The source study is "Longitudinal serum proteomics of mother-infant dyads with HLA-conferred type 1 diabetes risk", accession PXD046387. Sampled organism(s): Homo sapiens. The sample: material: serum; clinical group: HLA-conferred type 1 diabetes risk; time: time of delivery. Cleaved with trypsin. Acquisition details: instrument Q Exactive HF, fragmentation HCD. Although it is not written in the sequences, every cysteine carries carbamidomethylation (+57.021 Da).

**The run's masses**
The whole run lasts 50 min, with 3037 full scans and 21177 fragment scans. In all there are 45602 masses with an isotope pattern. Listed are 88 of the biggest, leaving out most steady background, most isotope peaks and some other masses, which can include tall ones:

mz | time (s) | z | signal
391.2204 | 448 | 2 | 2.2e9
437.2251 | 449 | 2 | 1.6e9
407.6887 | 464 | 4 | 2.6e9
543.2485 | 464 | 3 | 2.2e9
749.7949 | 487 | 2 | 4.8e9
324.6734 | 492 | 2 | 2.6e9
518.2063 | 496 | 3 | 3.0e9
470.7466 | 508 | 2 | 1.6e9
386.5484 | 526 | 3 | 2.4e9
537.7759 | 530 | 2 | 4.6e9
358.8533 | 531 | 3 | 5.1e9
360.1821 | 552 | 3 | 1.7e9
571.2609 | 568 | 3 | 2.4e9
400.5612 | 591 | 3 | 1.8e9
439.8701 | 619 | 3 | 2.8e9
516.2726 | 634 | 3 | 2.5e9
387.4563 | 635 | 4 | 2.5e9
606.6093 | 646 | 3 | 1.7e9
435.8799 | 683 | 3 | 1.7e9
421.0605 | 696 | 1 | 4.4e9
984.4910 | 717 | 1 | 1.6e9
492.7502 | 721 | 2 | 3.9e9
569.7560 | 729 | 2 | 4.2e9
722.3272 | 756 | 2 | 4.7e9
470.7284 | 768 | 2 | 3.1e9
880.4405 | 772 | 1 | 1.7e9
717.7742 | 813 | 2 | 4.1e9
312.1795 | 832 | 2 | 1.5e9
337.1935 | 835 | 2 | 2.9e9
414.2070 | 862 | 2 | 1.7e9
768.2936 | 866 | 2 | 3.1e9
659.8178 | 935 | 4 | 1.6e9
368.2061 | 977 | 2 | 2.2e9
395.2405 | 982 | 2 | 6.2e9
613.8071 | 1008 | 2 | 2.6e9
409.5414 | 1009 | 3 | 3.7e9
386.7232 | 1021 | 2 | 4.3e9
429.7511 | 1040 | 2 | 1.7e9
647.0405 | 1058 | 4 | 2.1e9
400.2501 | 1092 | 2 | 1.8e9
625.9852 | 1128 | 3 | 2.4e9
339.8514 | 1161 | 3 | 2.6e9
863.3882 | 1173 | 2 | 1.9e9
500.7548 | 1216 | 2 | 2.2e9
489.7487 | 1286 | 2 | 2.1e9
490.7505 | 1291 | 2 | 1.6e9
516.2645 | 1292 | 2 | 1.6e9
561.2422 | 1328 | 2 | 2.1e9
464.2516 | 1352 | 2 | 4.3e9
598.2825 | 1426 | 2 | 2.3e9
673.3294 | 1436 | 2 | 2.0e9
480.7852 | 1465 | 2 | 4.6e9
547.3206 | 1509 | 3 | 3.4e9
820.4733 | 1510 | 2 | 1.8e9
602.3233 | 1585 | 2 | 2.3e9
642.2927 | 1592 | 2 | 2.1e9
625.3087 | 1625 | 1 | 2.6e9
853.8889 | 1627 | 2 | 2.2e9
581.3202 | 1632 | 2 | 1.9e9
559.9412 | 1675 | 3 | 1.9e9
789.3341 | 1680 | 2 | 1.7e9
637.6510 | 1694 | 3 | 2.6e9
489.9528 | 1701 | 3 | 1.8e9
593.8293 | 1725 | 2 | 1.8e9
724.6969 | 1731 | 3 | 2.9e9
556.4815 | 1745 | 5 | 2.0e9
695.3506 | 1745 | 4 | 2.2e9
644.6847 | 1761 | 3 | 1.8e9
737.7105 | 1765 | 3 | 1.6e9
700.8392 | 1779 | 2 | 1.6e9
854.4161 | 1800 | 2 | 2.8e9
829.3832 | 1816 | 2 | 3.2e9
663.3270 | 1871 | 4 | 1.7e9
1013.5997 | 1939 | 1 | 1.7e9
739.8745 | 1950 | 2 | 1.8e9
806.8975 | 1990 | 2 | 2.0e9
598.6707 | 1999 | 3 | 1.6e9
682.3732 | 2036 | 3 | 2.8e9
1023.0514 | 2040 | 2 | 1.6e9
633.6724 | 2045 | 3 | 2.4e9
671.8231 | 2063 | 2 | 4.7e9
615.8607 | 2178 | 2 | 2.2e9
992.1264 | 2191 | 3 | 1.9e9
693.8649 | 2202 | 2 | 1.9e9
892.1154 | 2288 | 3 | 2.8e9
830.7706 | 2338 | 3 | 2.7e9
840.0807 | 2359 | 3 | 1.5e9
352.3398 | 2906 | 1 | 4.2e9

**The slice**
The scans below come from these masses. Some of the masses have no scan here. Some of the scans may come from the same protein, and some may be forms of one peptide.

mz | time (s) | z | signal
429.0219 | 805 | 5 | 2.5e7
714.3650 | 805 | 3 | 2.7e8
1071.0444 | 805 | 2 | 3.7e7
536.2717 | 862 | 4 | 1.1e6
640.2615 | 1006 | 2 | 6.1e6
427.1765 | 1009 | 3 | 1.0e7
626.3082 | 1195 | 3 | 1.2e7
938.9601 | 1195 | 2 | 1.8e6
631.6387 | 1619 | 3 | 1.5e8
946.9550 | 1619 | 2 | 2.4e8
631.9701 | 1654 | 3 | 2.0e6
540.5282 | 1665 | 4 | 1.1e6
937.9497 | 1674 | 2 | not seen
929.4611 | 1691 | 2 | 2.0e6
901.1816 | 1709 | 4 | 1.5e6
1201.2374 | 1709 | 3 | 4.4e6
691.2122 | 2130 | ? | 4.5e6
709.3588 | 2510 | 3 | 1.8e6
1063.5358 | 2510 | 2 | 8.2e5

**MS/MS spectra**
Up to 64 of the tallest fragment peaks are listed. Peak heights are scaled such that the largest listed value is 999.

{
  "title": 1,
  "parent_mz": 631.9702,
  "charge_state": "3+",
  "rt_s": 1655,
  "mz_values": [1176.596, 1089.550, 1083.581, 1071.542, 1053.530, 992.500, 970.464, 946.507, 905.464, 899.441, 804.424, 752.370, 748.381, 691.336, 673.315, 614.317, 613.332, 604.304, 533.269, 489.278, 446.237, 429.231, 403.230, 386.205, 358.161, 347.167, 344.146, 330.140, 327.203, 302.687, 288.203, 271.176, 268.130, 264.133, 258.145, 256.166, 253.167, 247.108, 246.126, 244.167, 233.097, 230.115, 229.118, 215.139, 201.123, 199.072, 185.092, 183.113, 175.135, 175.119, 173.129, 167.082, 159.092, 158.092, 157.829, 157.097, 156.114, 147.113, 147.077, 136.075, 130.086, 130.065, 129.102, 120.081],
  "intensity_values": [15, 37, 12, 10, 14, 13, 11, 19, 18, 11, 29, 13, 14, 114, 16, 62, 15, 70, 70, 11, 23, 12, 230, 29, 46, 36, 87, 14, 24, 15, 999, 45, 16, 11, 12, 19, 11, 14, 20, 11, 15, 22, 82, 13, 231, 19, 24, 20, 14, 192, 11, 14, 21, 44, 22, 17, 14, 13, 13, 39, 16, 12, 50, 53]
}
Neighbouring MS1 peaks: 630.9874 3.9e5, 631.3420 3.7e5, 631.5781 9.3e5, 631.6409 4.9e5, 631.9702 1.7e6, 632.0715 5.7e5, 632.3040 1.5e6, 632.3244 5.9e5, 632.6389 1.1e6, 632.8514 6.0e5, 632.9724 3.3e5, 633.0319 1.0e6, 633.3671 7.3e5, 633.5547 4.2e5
Fragment ions:
158.092,y1-NH3
175.119,y1
201.123,a2
229.118,b2
258.145,int. ASV
330.140,y3-NH3
347.167,y3
358.161,b3
446.237,y4
533.269,y5
604.304,y6
691.336,y7
804.424,y8
905.464,y9
992.500,y10
1071.542,y11-H2O
1089.550,y11
1176.596,y12
Candidate: DIQ(+0.98)MTQSPSTLSASVGDR (medium); else DIQMTQSPSTLSASVGDR at M+1 (very low)
A deamidated peptide is hard to tell from a heavier isotope of the unmodified one.
From: Immunoglobulin kappa light chain (P0DOX7) (or a close relative)

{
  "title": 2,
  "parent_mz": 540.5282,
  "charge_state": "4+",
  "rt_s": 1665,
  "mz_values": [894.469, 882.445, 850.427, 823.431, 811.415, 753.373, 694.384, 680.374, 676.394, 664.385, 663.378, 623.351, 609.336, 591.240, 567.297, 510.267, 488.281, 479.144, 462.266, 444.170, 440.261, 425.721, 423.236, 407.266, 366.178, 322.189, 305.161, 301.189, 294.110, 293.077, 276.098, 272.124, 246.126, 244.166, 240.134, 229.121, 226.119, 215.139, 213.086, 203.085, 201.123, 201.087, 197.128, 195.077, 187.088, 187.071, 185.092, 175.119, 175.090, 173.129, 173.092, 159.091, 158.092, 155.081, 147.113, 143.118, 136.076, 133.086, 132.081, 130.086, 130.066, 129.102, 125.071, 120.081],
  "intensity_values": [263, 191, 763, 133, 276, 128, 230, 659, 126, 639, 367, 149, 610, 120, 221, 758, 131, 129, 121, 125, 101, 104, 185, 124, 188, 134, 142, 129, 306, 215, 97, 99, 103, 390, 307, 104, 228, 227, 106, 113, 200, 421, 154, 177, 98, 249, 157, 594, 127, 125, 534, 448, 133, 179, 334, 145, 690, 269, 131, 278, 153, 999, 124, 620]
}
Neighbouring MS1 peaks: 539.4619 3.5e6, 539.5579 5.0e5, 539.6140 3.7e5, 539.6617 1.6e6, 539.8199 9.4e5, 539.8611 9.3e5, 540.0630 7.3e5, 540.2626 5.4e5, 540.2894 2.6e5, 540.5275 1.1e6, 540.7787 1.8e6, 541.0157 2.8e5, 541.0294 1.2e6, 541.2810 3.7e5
Fragment ions:
120.081,F immonium
158.092,y1-NH3
173.092,a2
175.119,y1
201.087,b2
272.124,b3
305.161,y2-NH3
322.189,y2
423.236,y3
510.267,y4
609.336,y5
680.374,y6
811.415,y7
823.431,b8
882.445,y8
894.469,b9
Candidate: AEATTLHVAPQGTAMAVSTFR (high)
From: Complement component C8 gamma chain (C8G, P07360)
Likely also present: NPDADEKPWCFIK, 3+, precursor 540.59. Ions: y1 147.113, y3 407.266, y4 567.297, y5 753.373, y6 850.427

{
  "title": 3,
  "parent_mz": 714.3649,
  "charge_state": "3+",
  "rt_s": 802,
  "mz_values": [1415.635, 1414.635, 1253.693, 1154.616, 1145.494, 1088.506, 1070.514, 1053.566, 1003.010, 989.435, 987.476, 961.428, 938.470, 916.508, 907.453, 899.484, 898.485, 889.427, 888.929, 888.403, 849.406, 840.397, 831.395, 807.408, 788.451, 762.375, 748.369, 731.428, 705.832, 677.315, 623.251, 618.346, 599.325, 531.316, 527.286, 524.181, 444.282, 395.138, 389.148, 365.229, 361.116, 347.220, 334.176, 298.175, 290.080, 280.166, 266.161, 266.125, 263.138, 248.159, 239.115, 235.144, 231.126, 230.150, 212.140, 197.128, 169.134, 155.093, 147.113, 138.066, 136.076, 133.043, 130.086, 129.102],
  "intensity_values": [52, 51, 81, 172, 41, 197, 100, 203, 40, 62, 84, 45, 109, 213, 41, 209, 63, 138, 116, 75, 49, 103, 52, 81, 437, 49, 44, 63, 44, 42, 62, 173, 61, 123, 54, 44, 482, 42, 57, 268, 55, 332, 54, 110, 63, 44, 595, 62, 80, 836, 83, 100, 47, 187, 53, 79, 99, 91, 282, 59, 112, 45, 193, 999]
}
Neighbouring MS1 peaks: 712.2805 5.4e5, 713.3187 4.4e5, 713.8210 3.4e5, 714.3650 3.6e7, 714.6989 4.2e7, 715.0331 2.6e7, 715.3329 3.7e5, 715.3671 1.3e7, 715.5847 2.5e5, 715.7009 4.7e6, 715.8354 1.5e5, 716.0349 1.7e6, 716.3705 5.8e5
Fragment ions:
129.102,y1-H2O
130.086,y1-NH3
133.043,C(cam) immonium
136.076,Y immonium
147.113,y1
169.134,int. PV-CO
197.128,int. PV
230.150,y2-H2O
235.144,int. VY-CO
239.115,int. TH
248.159,y2
263.138,int. VY
266.125,int. HQ
266.161,b2
280.166,int. PVT-H2O
290.080,int. CE
298.175,int. PVT
334.176,int. VYA
347.220,b3-H2O
361.116,int. ACE
365.229,b3
389.148,int. CEV
395.138,int. YAC
444.282,y4
524.181,int. YACE
527.286,y10²⁺
531.316,y5
599.325,b5
618.346,y6
677.315,b11²⁺
705.832,b12²⁺
731.428,y7
762.375,b13²⁺
788.451,y8
807.408,y15²⁺
840.397,b15-H2O²⁺
849.406,b15²⁺
888.403,b7
888.929,y16²⁺
889.427,b16-NH3²⁺
899.484,y9-NH3
916.508,y9
938.470,y17²⁺
987.476,b8
1053.566,y10
1070.514,b9-H2O
1088.506,b9
1154.616,y11
1253.693,y12
Candidate: HKVYACEVTHQGLSSPVTK (high)
From: Immunoglobulin kappa light chain (P0DOX7) (or a close relative)

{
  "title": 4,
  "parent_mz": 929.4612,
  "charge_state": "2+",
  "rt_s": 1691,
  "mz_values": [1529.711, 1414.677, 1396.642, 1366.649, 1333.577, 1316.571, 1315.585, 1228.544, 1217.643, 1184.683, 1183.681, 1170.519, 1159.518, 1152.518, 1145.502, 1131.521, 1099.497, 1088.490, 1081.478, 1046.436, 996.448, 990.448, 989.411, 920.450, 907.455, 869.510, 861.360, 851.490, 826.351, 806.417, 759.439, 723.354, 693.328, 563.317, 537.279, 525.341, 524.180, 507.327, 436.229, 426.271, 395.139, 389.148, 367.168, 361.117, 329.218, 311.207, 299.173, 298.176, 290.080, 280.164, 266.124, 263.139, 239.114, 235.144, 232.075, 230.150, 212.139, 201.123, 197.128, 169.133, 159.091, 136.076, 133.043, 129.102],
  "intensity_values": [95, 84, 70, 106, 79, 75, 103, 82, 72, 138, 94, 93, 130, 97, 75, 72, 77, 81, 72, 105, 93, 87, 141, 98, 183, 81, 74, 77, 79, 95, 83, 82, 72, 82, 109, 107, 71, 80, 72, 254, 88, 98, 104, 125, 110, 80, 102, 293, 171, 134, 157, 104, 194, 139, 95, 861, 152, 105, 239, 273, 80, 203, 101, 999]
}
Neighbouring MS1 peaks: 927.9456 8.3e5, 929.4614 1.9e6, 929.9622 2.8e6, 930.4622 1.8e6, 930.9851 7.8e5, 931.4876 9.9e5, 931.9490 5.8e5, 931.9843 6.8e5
Fragment ions: no assignments
Candidate: unknown

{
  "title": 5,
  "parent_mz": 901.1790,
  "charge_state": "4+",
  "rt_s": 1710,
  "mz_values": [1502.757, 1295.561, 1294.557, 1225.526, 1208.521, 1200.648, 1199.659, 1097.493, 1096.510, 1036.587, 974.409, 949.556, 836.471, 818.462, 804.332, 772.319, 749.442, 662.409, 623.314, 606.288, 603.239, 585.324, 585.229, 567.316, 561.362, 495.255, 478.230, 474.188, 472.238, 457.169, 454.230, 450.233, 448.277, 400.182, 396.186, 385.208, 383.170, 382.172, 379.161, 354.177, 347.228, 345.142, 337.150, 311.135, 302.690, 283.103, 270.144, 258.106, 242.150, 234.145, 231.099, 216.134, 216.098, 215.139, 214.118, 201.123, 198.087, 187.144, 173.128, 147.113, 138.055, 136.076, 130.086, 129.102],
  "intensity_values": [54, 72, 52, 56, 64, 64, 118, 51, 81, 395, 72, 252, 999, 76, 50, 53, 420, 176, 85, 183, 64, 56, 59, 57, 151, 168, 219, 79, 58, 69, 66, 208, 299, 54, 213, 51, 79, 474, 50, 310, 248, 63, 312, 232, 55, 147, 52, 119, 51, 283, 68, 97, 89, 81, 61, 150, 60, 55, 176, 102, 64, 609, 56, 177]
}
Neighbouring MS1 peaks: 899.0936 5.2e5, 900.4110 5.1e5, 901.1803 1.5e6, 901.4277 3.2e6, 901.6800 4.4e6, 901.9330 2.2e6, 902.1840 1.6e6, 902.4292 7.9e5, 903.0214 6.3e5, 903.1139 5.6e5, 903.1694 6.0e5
Fragment ions:
129.102,y1-H2O
130.086,y1-NH3
136.076,Y immonium
147.113,y1
173.128,int. VT-CO
187.144,int. TL-CO
198.087,int. QS-H2O
201.123,int. VT
215.139,int. TL
216.098,int. QS
216.134,y2-H2O
231.099,int. TE
234.145,y2
242.150,int. LQ
258.106,int. QE
283.103,int. D(-18.01)NA
311.135,b3
345.142,int. SQE
347.228,y3
354.177,a4
382.172,b4
396.186,int. D(-18.01)NAL
448.277,y4
478.230,b5-NH3
495.255,b5
561.362,y5
606.288,b6-NH3
623.314,b6
662.409,y6
749.442,y7
818.462,y8-H2O
836.471,y8
949.556,y9
1036.587,y10
1096.510,b11
1199.659,y11
1208.521,b12-NH3
1294.557,b13-H2O
1295.561,b13-NH3
1502.757,y14
Candidate: VD(-18.01)NALQSGNSQESVTEQDSKDSTYSLSSTLTLSK (fairly high)
From: Immunoglobulin kappa light chain (P0DOX7) (or a close relative)

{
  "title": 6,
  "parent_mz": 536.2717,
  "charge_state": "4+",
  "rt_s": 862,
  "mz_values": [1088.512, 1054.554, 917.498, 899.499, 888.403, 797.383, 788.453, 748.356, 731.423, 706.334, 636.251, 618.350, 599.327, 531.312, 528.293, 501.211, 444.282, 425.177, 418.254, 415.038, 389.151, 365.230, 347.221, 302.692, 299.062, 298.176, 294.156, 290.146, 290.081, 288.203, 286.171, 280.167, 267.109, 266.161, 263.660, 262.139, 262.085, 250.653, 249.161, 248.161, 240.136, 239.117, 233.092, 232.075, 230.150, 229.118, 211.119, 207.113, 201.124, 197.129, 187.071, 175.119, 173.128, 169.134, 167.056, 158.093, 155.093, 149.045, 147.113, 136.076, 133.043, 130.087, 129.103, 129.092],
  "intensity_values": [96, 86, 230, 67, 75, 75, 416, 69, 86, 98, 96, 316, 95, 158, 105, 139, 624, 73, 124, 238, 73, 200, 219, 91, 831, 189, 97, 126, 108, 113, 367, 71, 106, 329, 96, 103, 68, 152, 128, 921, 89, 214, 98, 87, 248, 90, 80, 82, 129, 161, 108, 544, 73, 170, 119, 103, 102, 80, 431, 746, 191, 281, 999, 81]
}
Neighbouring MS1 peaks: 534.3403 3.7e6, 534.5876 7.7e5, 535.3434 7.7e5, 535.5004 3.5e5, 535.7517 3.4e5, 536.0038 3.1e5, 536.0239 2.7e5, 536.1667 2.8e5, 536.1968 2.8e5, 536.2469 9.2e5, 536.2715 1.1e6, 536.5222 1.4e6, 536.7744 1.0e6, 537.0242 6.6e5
Relative to scan 3, the neutral mass is about 0.98 Da heavier. Recurring here: that scan's b9, y1, y2, y4, y5, y6, y7 and y8. Shifted by that mass: scan 3's y9 to 917.498, y10 to 1054.554.
Fragment ions:
129.103,y1-H2O
130.087,y1-NH3
133.043,C(cam) immonium
136.076,Y immonium
147.113,y1
169.134,int. PV-CO
173.128,int. VT-CO
187.071,int. Q(+0.98)G
197.129,int. PV
201.124,int. VT
229.118,int. EV
230.150,y2-H2O
232.075,int. AC
248.161,y2
262.085,int. CE-CO
266.161,b2
267.109,int. HQ(+0.98)
280.167,int. PVT-H2O
290.081,int. CE
298.176,int. PVT
347.221,b3-H2O
365.230,b3
389.151,int. CEV
425.177,int. THQ(+0.98)G
444.282,y4
528.293,b4
531.312,y5
599.327,b5
618.350,y6
731.423,y7
788.453,y8
797.383,b14-H2O²⁺
888.403,b7
917.498,y9
1054.554,y10
1088.512,b9
Candidate: HKVYACEVTHQ(+0.98)GLSSPVTK (high)
From: Immunoglobulin kappa light chain (P0DOX7) (or a close relative)

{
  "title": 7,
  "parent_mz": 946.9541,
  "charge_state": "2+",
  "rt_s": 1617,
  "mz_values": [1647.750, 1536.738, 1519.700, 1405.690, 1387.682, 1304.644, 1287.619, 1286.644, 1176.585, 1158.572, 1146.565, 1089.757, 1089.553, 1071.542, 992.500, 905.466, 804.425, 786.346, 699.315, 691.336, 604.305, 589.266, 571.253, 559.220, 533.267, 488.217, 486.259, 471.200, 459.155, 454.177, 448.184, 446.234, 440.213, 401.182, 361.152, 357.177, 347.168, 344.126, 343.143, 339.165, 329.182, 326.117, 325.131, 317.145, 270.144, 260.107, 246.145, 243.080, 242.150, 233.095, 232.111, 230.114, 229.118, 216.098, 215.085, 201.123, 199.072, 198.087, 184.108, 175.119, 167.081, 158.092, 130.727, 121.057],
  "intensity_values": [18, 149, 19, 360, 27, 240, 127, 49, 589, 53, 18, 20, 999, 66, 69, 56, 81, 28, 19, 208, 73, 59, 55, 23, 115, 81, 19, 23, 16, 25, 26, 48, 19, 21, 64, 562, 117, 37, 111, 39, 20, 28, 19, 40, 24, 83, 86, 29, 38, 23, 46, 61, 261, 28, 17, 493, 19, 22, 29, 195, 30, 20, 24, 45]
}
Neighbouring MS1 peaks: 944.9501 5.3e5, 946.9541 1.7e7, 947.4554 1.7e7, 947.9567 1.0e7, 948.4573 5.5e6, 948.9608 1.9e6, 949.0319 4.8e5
Fragment ions:
158.092,y1-NH3
175.119,y1
198.087,int. QS-H2O
201.123,a2
215.085,int. MT-H2O
216.098,int. QS
229.118,b2
230.114,int. TQ
232.111,int. QM-CO
233.095,int. MT
242.150,int. IQ
260.107,int. QM
317.145,int. TQS
329.182,a3
339.165,b3-H2O
343.143,int. QMT-H2O
347.168,y3
357.177,b3
361.152,int. QMT
446.234,y4
448.184,int. MTQS
486.259,int. PSTLS
488.217,b4
533.267,y5
571.253,b5-H2O
589.266,b5
604.305,y6
691.336,y7
699.315,b6-H2O
786.346,b7-H2O
804.425,y8
905.466,y9
992.500,y10
1071.542,y11-H2O
1089.553,y11
1158.572,y12-H2O
1176.585,y12
1286.644,y13-H2O
1287.619,y13-NH3
1304.644,y13
1387.682,y14-H2O
1405.690,y14
1519.700,y15-NH3
1536.738,y15
1647.750,y16-NH3
Candidate: DIQMTQSPSTLSASVGDR (high)
From: Immunoglobulin kappa light chain (P0DOX7) (or a close relative)

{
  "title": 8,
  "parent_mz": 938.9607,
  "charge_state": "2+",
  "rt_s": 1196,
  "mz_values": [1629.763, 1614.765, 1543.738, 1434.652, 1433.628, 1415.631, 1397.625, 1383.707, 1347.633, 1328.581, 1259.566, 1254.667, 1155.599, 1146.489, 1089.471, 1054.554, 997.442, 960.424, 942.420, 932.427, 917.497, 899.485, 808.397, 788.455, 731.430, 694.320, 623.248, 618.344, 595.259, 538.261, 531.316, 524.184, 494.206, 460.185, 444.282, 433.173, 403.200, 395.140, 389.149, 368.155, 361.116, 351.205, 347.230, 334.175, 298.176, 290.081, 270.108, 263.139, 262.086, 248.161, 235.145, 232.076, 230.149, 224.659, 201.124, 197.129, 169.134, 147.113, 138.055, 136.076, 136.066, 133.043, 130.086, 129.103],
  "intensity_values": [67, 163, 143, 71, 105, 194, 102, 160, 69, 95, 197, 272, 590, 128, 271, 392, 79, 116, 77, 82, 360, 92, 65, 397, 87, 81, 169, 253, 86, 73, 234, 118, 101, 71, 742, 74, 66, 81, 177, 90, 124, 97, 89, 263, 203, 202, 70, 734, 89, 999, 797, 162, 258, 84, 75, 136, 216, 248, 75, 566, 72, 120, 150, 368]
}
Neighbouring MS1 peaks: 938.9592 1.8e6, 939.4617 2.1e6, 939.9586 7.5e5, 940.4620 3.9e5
Compared with scan 6, the neutral mass is about 265.15 Da lighter. The peaks in common include that scan's y2, y4, y5, y6, y7, y8, y9 and y10. Shifted by that mass: scan 6's b4 to 263.139 (b2 here), b5 to 334.175 (b3 here), b7 to 623.248 (b5 here).
Fragment ions:
129.103,y1-H2O
130.086,y1-NH3
133.043,C(cam) immonium
136.076,Y immonium
147.113,y1
169.134,int. PV-CO
197.129,int. PV
201.124,int. VT
230.149,y2-H2O
232.076,int. AC
235.145,a2
248.161,y2
262.086,int. CE-CO
263.139,b2
290.081,int. CE
298.176,int. PVT
334.175,b3
347.230,y3
361.116,int. ACE
368.155,int. THQ(+0.98)
389.149,int. CEV
395.140,int. YAC
444.282,y4
460.185,int. ACEV
494.206,b4
524.184,int. YACE
531.316,y5
618.344,y6
623.248,b5
731.430,y7
788.455,y8
899.485,y9-H2O
917.497,y9
932.427,a8
942.420,b8-H2O
960.424,b8
1054.554,y10
1089.471,b9
1146.489,b10
1155.599,y11
1254.667,y12
1259.566,b11
1328.581,b12-H2O
1383.707,y13
1415.631,b13-H2O
1433.628,b13
1543.738,y14
1614.765,y15
1629.763,b15
Candidate: VYACEVTHQ(+0.98)GLSSPVTK (high)
From: Immunoglobulin kappa light chain (P0DOX7) (or a close relative)

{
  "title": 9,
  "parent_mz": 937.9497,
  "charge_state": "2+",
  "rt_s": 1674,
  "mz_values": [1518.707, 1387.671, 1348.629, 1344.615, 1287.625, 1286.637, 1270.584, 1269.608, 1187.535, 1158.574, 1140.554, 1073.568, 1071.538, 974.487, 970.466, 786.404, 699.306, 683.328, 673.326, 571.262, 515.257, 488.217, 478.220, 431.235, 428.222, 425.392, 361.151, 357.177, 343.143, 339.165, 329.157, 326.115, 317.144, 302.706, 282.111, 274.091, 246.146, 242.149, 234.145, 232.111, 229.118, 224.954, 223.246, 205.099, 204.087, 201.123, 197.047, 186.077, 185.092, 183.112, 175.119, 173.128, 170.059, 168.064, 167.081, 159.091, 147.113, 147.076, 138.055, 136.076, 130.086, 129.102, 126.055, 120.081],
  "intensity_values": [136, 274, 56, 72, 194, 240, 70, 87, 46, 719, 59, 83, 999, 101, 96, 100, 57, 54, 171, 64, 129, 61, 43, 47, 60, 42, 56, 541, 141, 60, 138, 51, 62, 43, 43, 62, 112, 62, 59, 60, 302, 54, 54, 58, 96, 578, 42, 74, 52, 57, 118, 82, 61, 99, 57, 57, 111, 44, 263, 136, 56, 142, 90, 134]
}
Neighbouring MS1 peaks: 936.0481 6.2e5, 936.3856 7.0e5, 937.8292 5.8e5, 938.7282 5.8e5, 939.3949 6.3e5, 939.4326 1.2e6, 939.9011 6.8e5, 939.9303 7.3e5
Relative to scan 7, the neutral mass is about 18.01 Da lighter. Shared peaks include that scan's b2, b3, b4 and y1. Shifted by that mass: that scan's y3 to 329.157, y4 to 428.222, y5 to 515.257, y7 to 673.326, y8 to 786.404.
Fragment ions:
167.081,int. SP-H2O
175.119,y1
185.092,int. SP
201.123,a2
229.118,b2
242.149,int. IQ
317.144,int. TQS
329.157,y3
339.165,b3-H2O
343.143,int. QMT-H2O
357.177,b3
361.151,int. QMT
428.222,y4
488.217,b4
515.257,y5
571.262,b5-H2O
673.326,y7
699.306,b6-H2O
786.404,y8
974.487,y10
1071.538,y11
1140.554,y12-H2O
1158.574,y12
1269.608,y13-NH3
1286.637,y13
1387.671,y14
1518.707,y15
Candidate: DIQMTQSPSTLSASVGD(-18.01)R (fairly high)
From: Immunoglobulin kappa light chain (P0DOX7) (or a close relative)

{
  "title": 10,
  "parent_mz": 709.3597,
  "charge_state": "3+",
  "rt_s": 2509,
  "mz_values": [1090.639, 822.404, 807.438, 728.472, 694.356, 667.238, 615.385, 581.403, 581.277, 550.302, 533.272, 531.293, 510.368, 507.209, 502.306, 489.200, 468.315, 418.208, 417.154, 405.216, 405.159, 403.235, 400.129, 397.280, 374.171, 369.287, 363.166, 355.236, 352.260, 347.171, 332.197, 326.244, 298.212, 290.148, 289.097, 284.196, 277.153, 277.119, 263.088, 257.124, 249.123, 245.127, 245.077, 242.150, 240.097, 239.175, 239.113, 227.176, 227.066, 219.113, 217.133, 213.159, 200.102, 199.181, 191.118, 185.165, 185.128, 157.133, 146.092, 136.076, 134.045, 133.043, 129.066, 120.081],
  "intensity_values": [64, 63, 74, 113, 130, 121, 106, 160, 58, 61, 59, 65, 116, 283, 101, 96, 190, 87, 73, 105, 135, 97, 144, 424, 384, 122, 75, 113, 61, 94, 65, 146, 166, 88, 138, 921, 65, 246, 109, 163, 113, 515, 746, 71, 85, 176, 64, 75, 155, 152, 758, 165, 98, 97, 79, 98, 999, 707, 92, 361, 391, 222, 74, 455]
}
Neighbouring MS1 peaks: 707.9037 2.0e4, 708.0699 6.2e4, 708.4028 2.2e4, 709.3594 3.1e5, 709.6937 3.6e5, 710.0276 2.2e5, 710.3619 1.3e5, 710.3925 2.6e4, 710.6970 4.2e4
Fragment ions:
120.081,F immonium
133.043,C(cam) immonium
134.045,y1
136.076,Y immonium
157.133,a2
185.128,b2
185.165,int. LV-CO
191.118,int. AF-CO
199.181,int. LI-CO
200.102,int. AQ
213.159,int. LV
217.133,int. PF-CO
219.113,int. AF
227.176,int. LI
242.150,int. LQ
245.077,y2-H2O
245.127,int. PF
249.123,int. FE-CO
257.124,int. QQ
263.088,y2
277.119,int. FE
277.153,int. YL
284.196,b3
289.097,int. QC
290.148,int. AFA
298.212,int. LIA
326.244,int. LVL
332.197,int. IAF
347.171,int. FAQ
363.166,int. AQY
369.287,a4
374.171,int. PFE
397.280,b4
403.235,int. IAFA
405.159,int. CPF
405.216,int. QYL
417.154,int. QQC
418.208,int. AFAQ
489.200,y4-H2O
507.209,y4
510.368,b5
533.272,int. QYLQ
581.403,b6
667.238,y5
728.472,b7
1090.639,b10
Candidate: ALVLIAFAQYLQQCPFED (high)
From: Albumin (ALB, P02768)

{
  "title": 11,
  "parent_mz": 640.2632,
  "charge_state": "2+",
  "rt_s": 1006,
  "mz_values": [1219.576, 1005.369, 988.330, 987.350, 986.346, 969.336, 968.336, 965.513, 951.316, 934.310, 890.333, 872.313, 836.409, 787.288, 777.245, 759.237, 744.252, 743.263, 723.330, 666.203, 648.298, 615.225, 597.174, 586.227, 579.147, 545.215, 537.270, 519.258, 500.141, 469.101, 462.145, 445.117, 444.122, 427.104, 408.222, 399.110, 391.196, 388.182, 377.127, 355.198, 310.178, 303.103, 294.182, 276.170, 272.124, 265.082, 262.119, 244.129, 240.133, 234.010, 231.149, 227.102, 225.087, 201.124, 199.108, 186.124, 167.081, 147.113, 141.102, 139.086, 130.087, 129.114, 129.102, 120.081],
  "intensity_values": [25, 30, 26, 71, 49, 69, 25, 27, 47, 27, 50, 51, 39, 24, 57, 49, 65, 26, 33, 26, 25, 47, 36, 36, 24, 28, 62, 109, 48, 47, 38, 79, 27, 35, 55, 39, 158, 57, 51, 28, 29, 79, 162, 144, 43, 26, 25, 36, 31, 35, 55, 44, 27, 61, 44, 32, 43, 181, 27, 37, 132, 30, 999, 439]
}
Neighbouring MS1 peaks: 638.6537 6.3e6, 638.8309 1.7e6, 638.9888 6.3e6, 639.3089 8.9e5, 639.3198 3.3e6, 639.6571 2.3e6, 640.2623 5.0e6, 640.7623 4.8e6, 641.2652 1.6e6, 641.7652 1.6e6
Fragment ions:
120.081,F immonium
129.102,y1-H2O
130.087,y1-NH3
147.113,y1
276.170,b2
294.182,y2
391.196,y3-NH3
408.222,y3
519.258,y4-H2O
537.270,y4
648.298,y5-H2O
723.330,y6
743.263,b6
836.409,y7
872.313,b7
968.336,b8-H2O
986.346,b8
Candidate: FKDLGEENFK and an iron(III) ion in place of three protons (+52.911 Da), position not fixed by the fragments (fairly high)
From: Albumin (ALB, P02768)

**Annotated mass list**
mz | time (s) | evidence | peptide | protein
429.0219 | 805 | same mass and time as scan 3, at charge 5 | HKVYACEVTHQGLSSPVTK | Immunoglobulin kappa light chain (P0DOX7) (or a close relative)
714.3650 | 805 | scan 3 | HKVYACEVTHQGLSSPVTK | Immunoglobulin kappa light chain (P0DOX7) (or a close relative)
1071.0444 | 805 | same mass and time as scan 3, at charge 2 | HKVYACEVTHQGLSSPVTK | Immunoglobulin kappa light chain (P0DOX7) (or a close relative)
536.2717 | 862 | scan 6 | HKVYACEVTHQ(+0.98)GLSSPVTK | Immunoglobulin kappa light chain (P0DOX7) (or a close relative)
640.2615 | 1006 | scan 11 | FKDLGEENFK with an iron(III) ion in place of three protons (+52.911 Da); the site is not settled | ALB
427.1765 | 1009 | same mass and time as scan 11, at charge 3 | FKDLGEENFK, carrying an iron(III) ion in place of three protons (+52.911 Da) at an undetermined site | ALB
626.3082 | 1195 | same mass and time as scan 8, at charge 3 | VYACEVTHQ(+0.98)GLSSPVTK | Immunoglobulin kappa light chain (P0DOX7) (or a close relative)
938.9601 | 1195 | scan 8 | VYACEVTHQ(+0.98)GLSSPVTK | Immunoglobulin kappa light chain (P0DOX7) (or a close relative)
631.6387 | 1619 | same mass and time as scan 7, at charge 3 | DIQMTQSPSTLSASVGDR | Immunoglobulin kappa light chain (P0DOX7) (or a close relative)
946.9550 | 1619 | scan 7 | DIQMTQSPSTLSASVGDR | Immunoglobulin kappa light chain (P0DOX7) (or a close relative)
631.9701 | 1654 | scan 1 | DIQ(+0.98)MTQSPSTLSASVGDR (uncertain) | Immunoglobulin kappa light chain (P0DOX7) (or a close relative)
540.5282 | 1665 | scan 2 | AEATTLHVAPQGTAMAVSTFR | C8G
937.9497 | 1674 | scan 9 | DIQMTQSPSTLSASVGD(-18.01)R | Immunoglobulin kappa light chain (P0DOX7) (or a close relative)
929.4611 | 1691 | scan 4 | not assigned | -
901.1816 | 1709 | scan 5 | VD(-18.01)NALQSGNSQESVTEQDSKDSTYSLSSTLTLSK | Immunoglobulin kappa light chain (P0DOX7) (or a close relative)
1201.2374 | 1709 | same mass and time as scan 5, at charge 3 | VD(-18.01)NALQSGNSQESVTEQDSKDSTYSLSSTLTLSK | Immunoglobulin kappa light chain (P0DOX7) (or a close relative)
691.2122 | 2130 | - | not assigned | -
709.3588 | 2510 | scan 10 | ALVLIAFAQYLQQCPFED | ALB
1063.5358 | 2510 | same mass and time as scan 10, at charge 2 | ALVLIAFAQYLQQCPFED | ALB

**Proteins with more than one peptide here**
- Scans 1, 3, 5, 6, 7, 8 and 9: 4 peptides of Immunoglobulin kappa light chain (P0DOX7). These scans cover residues 1-18, 150-183 and 189-207 of its 214 residues. Each could also come from a close relative.
- Scans 10 and 11: 2 peptides of Albumin (ALB, P02768). These scans cover residues 35-62 of its 609 residues.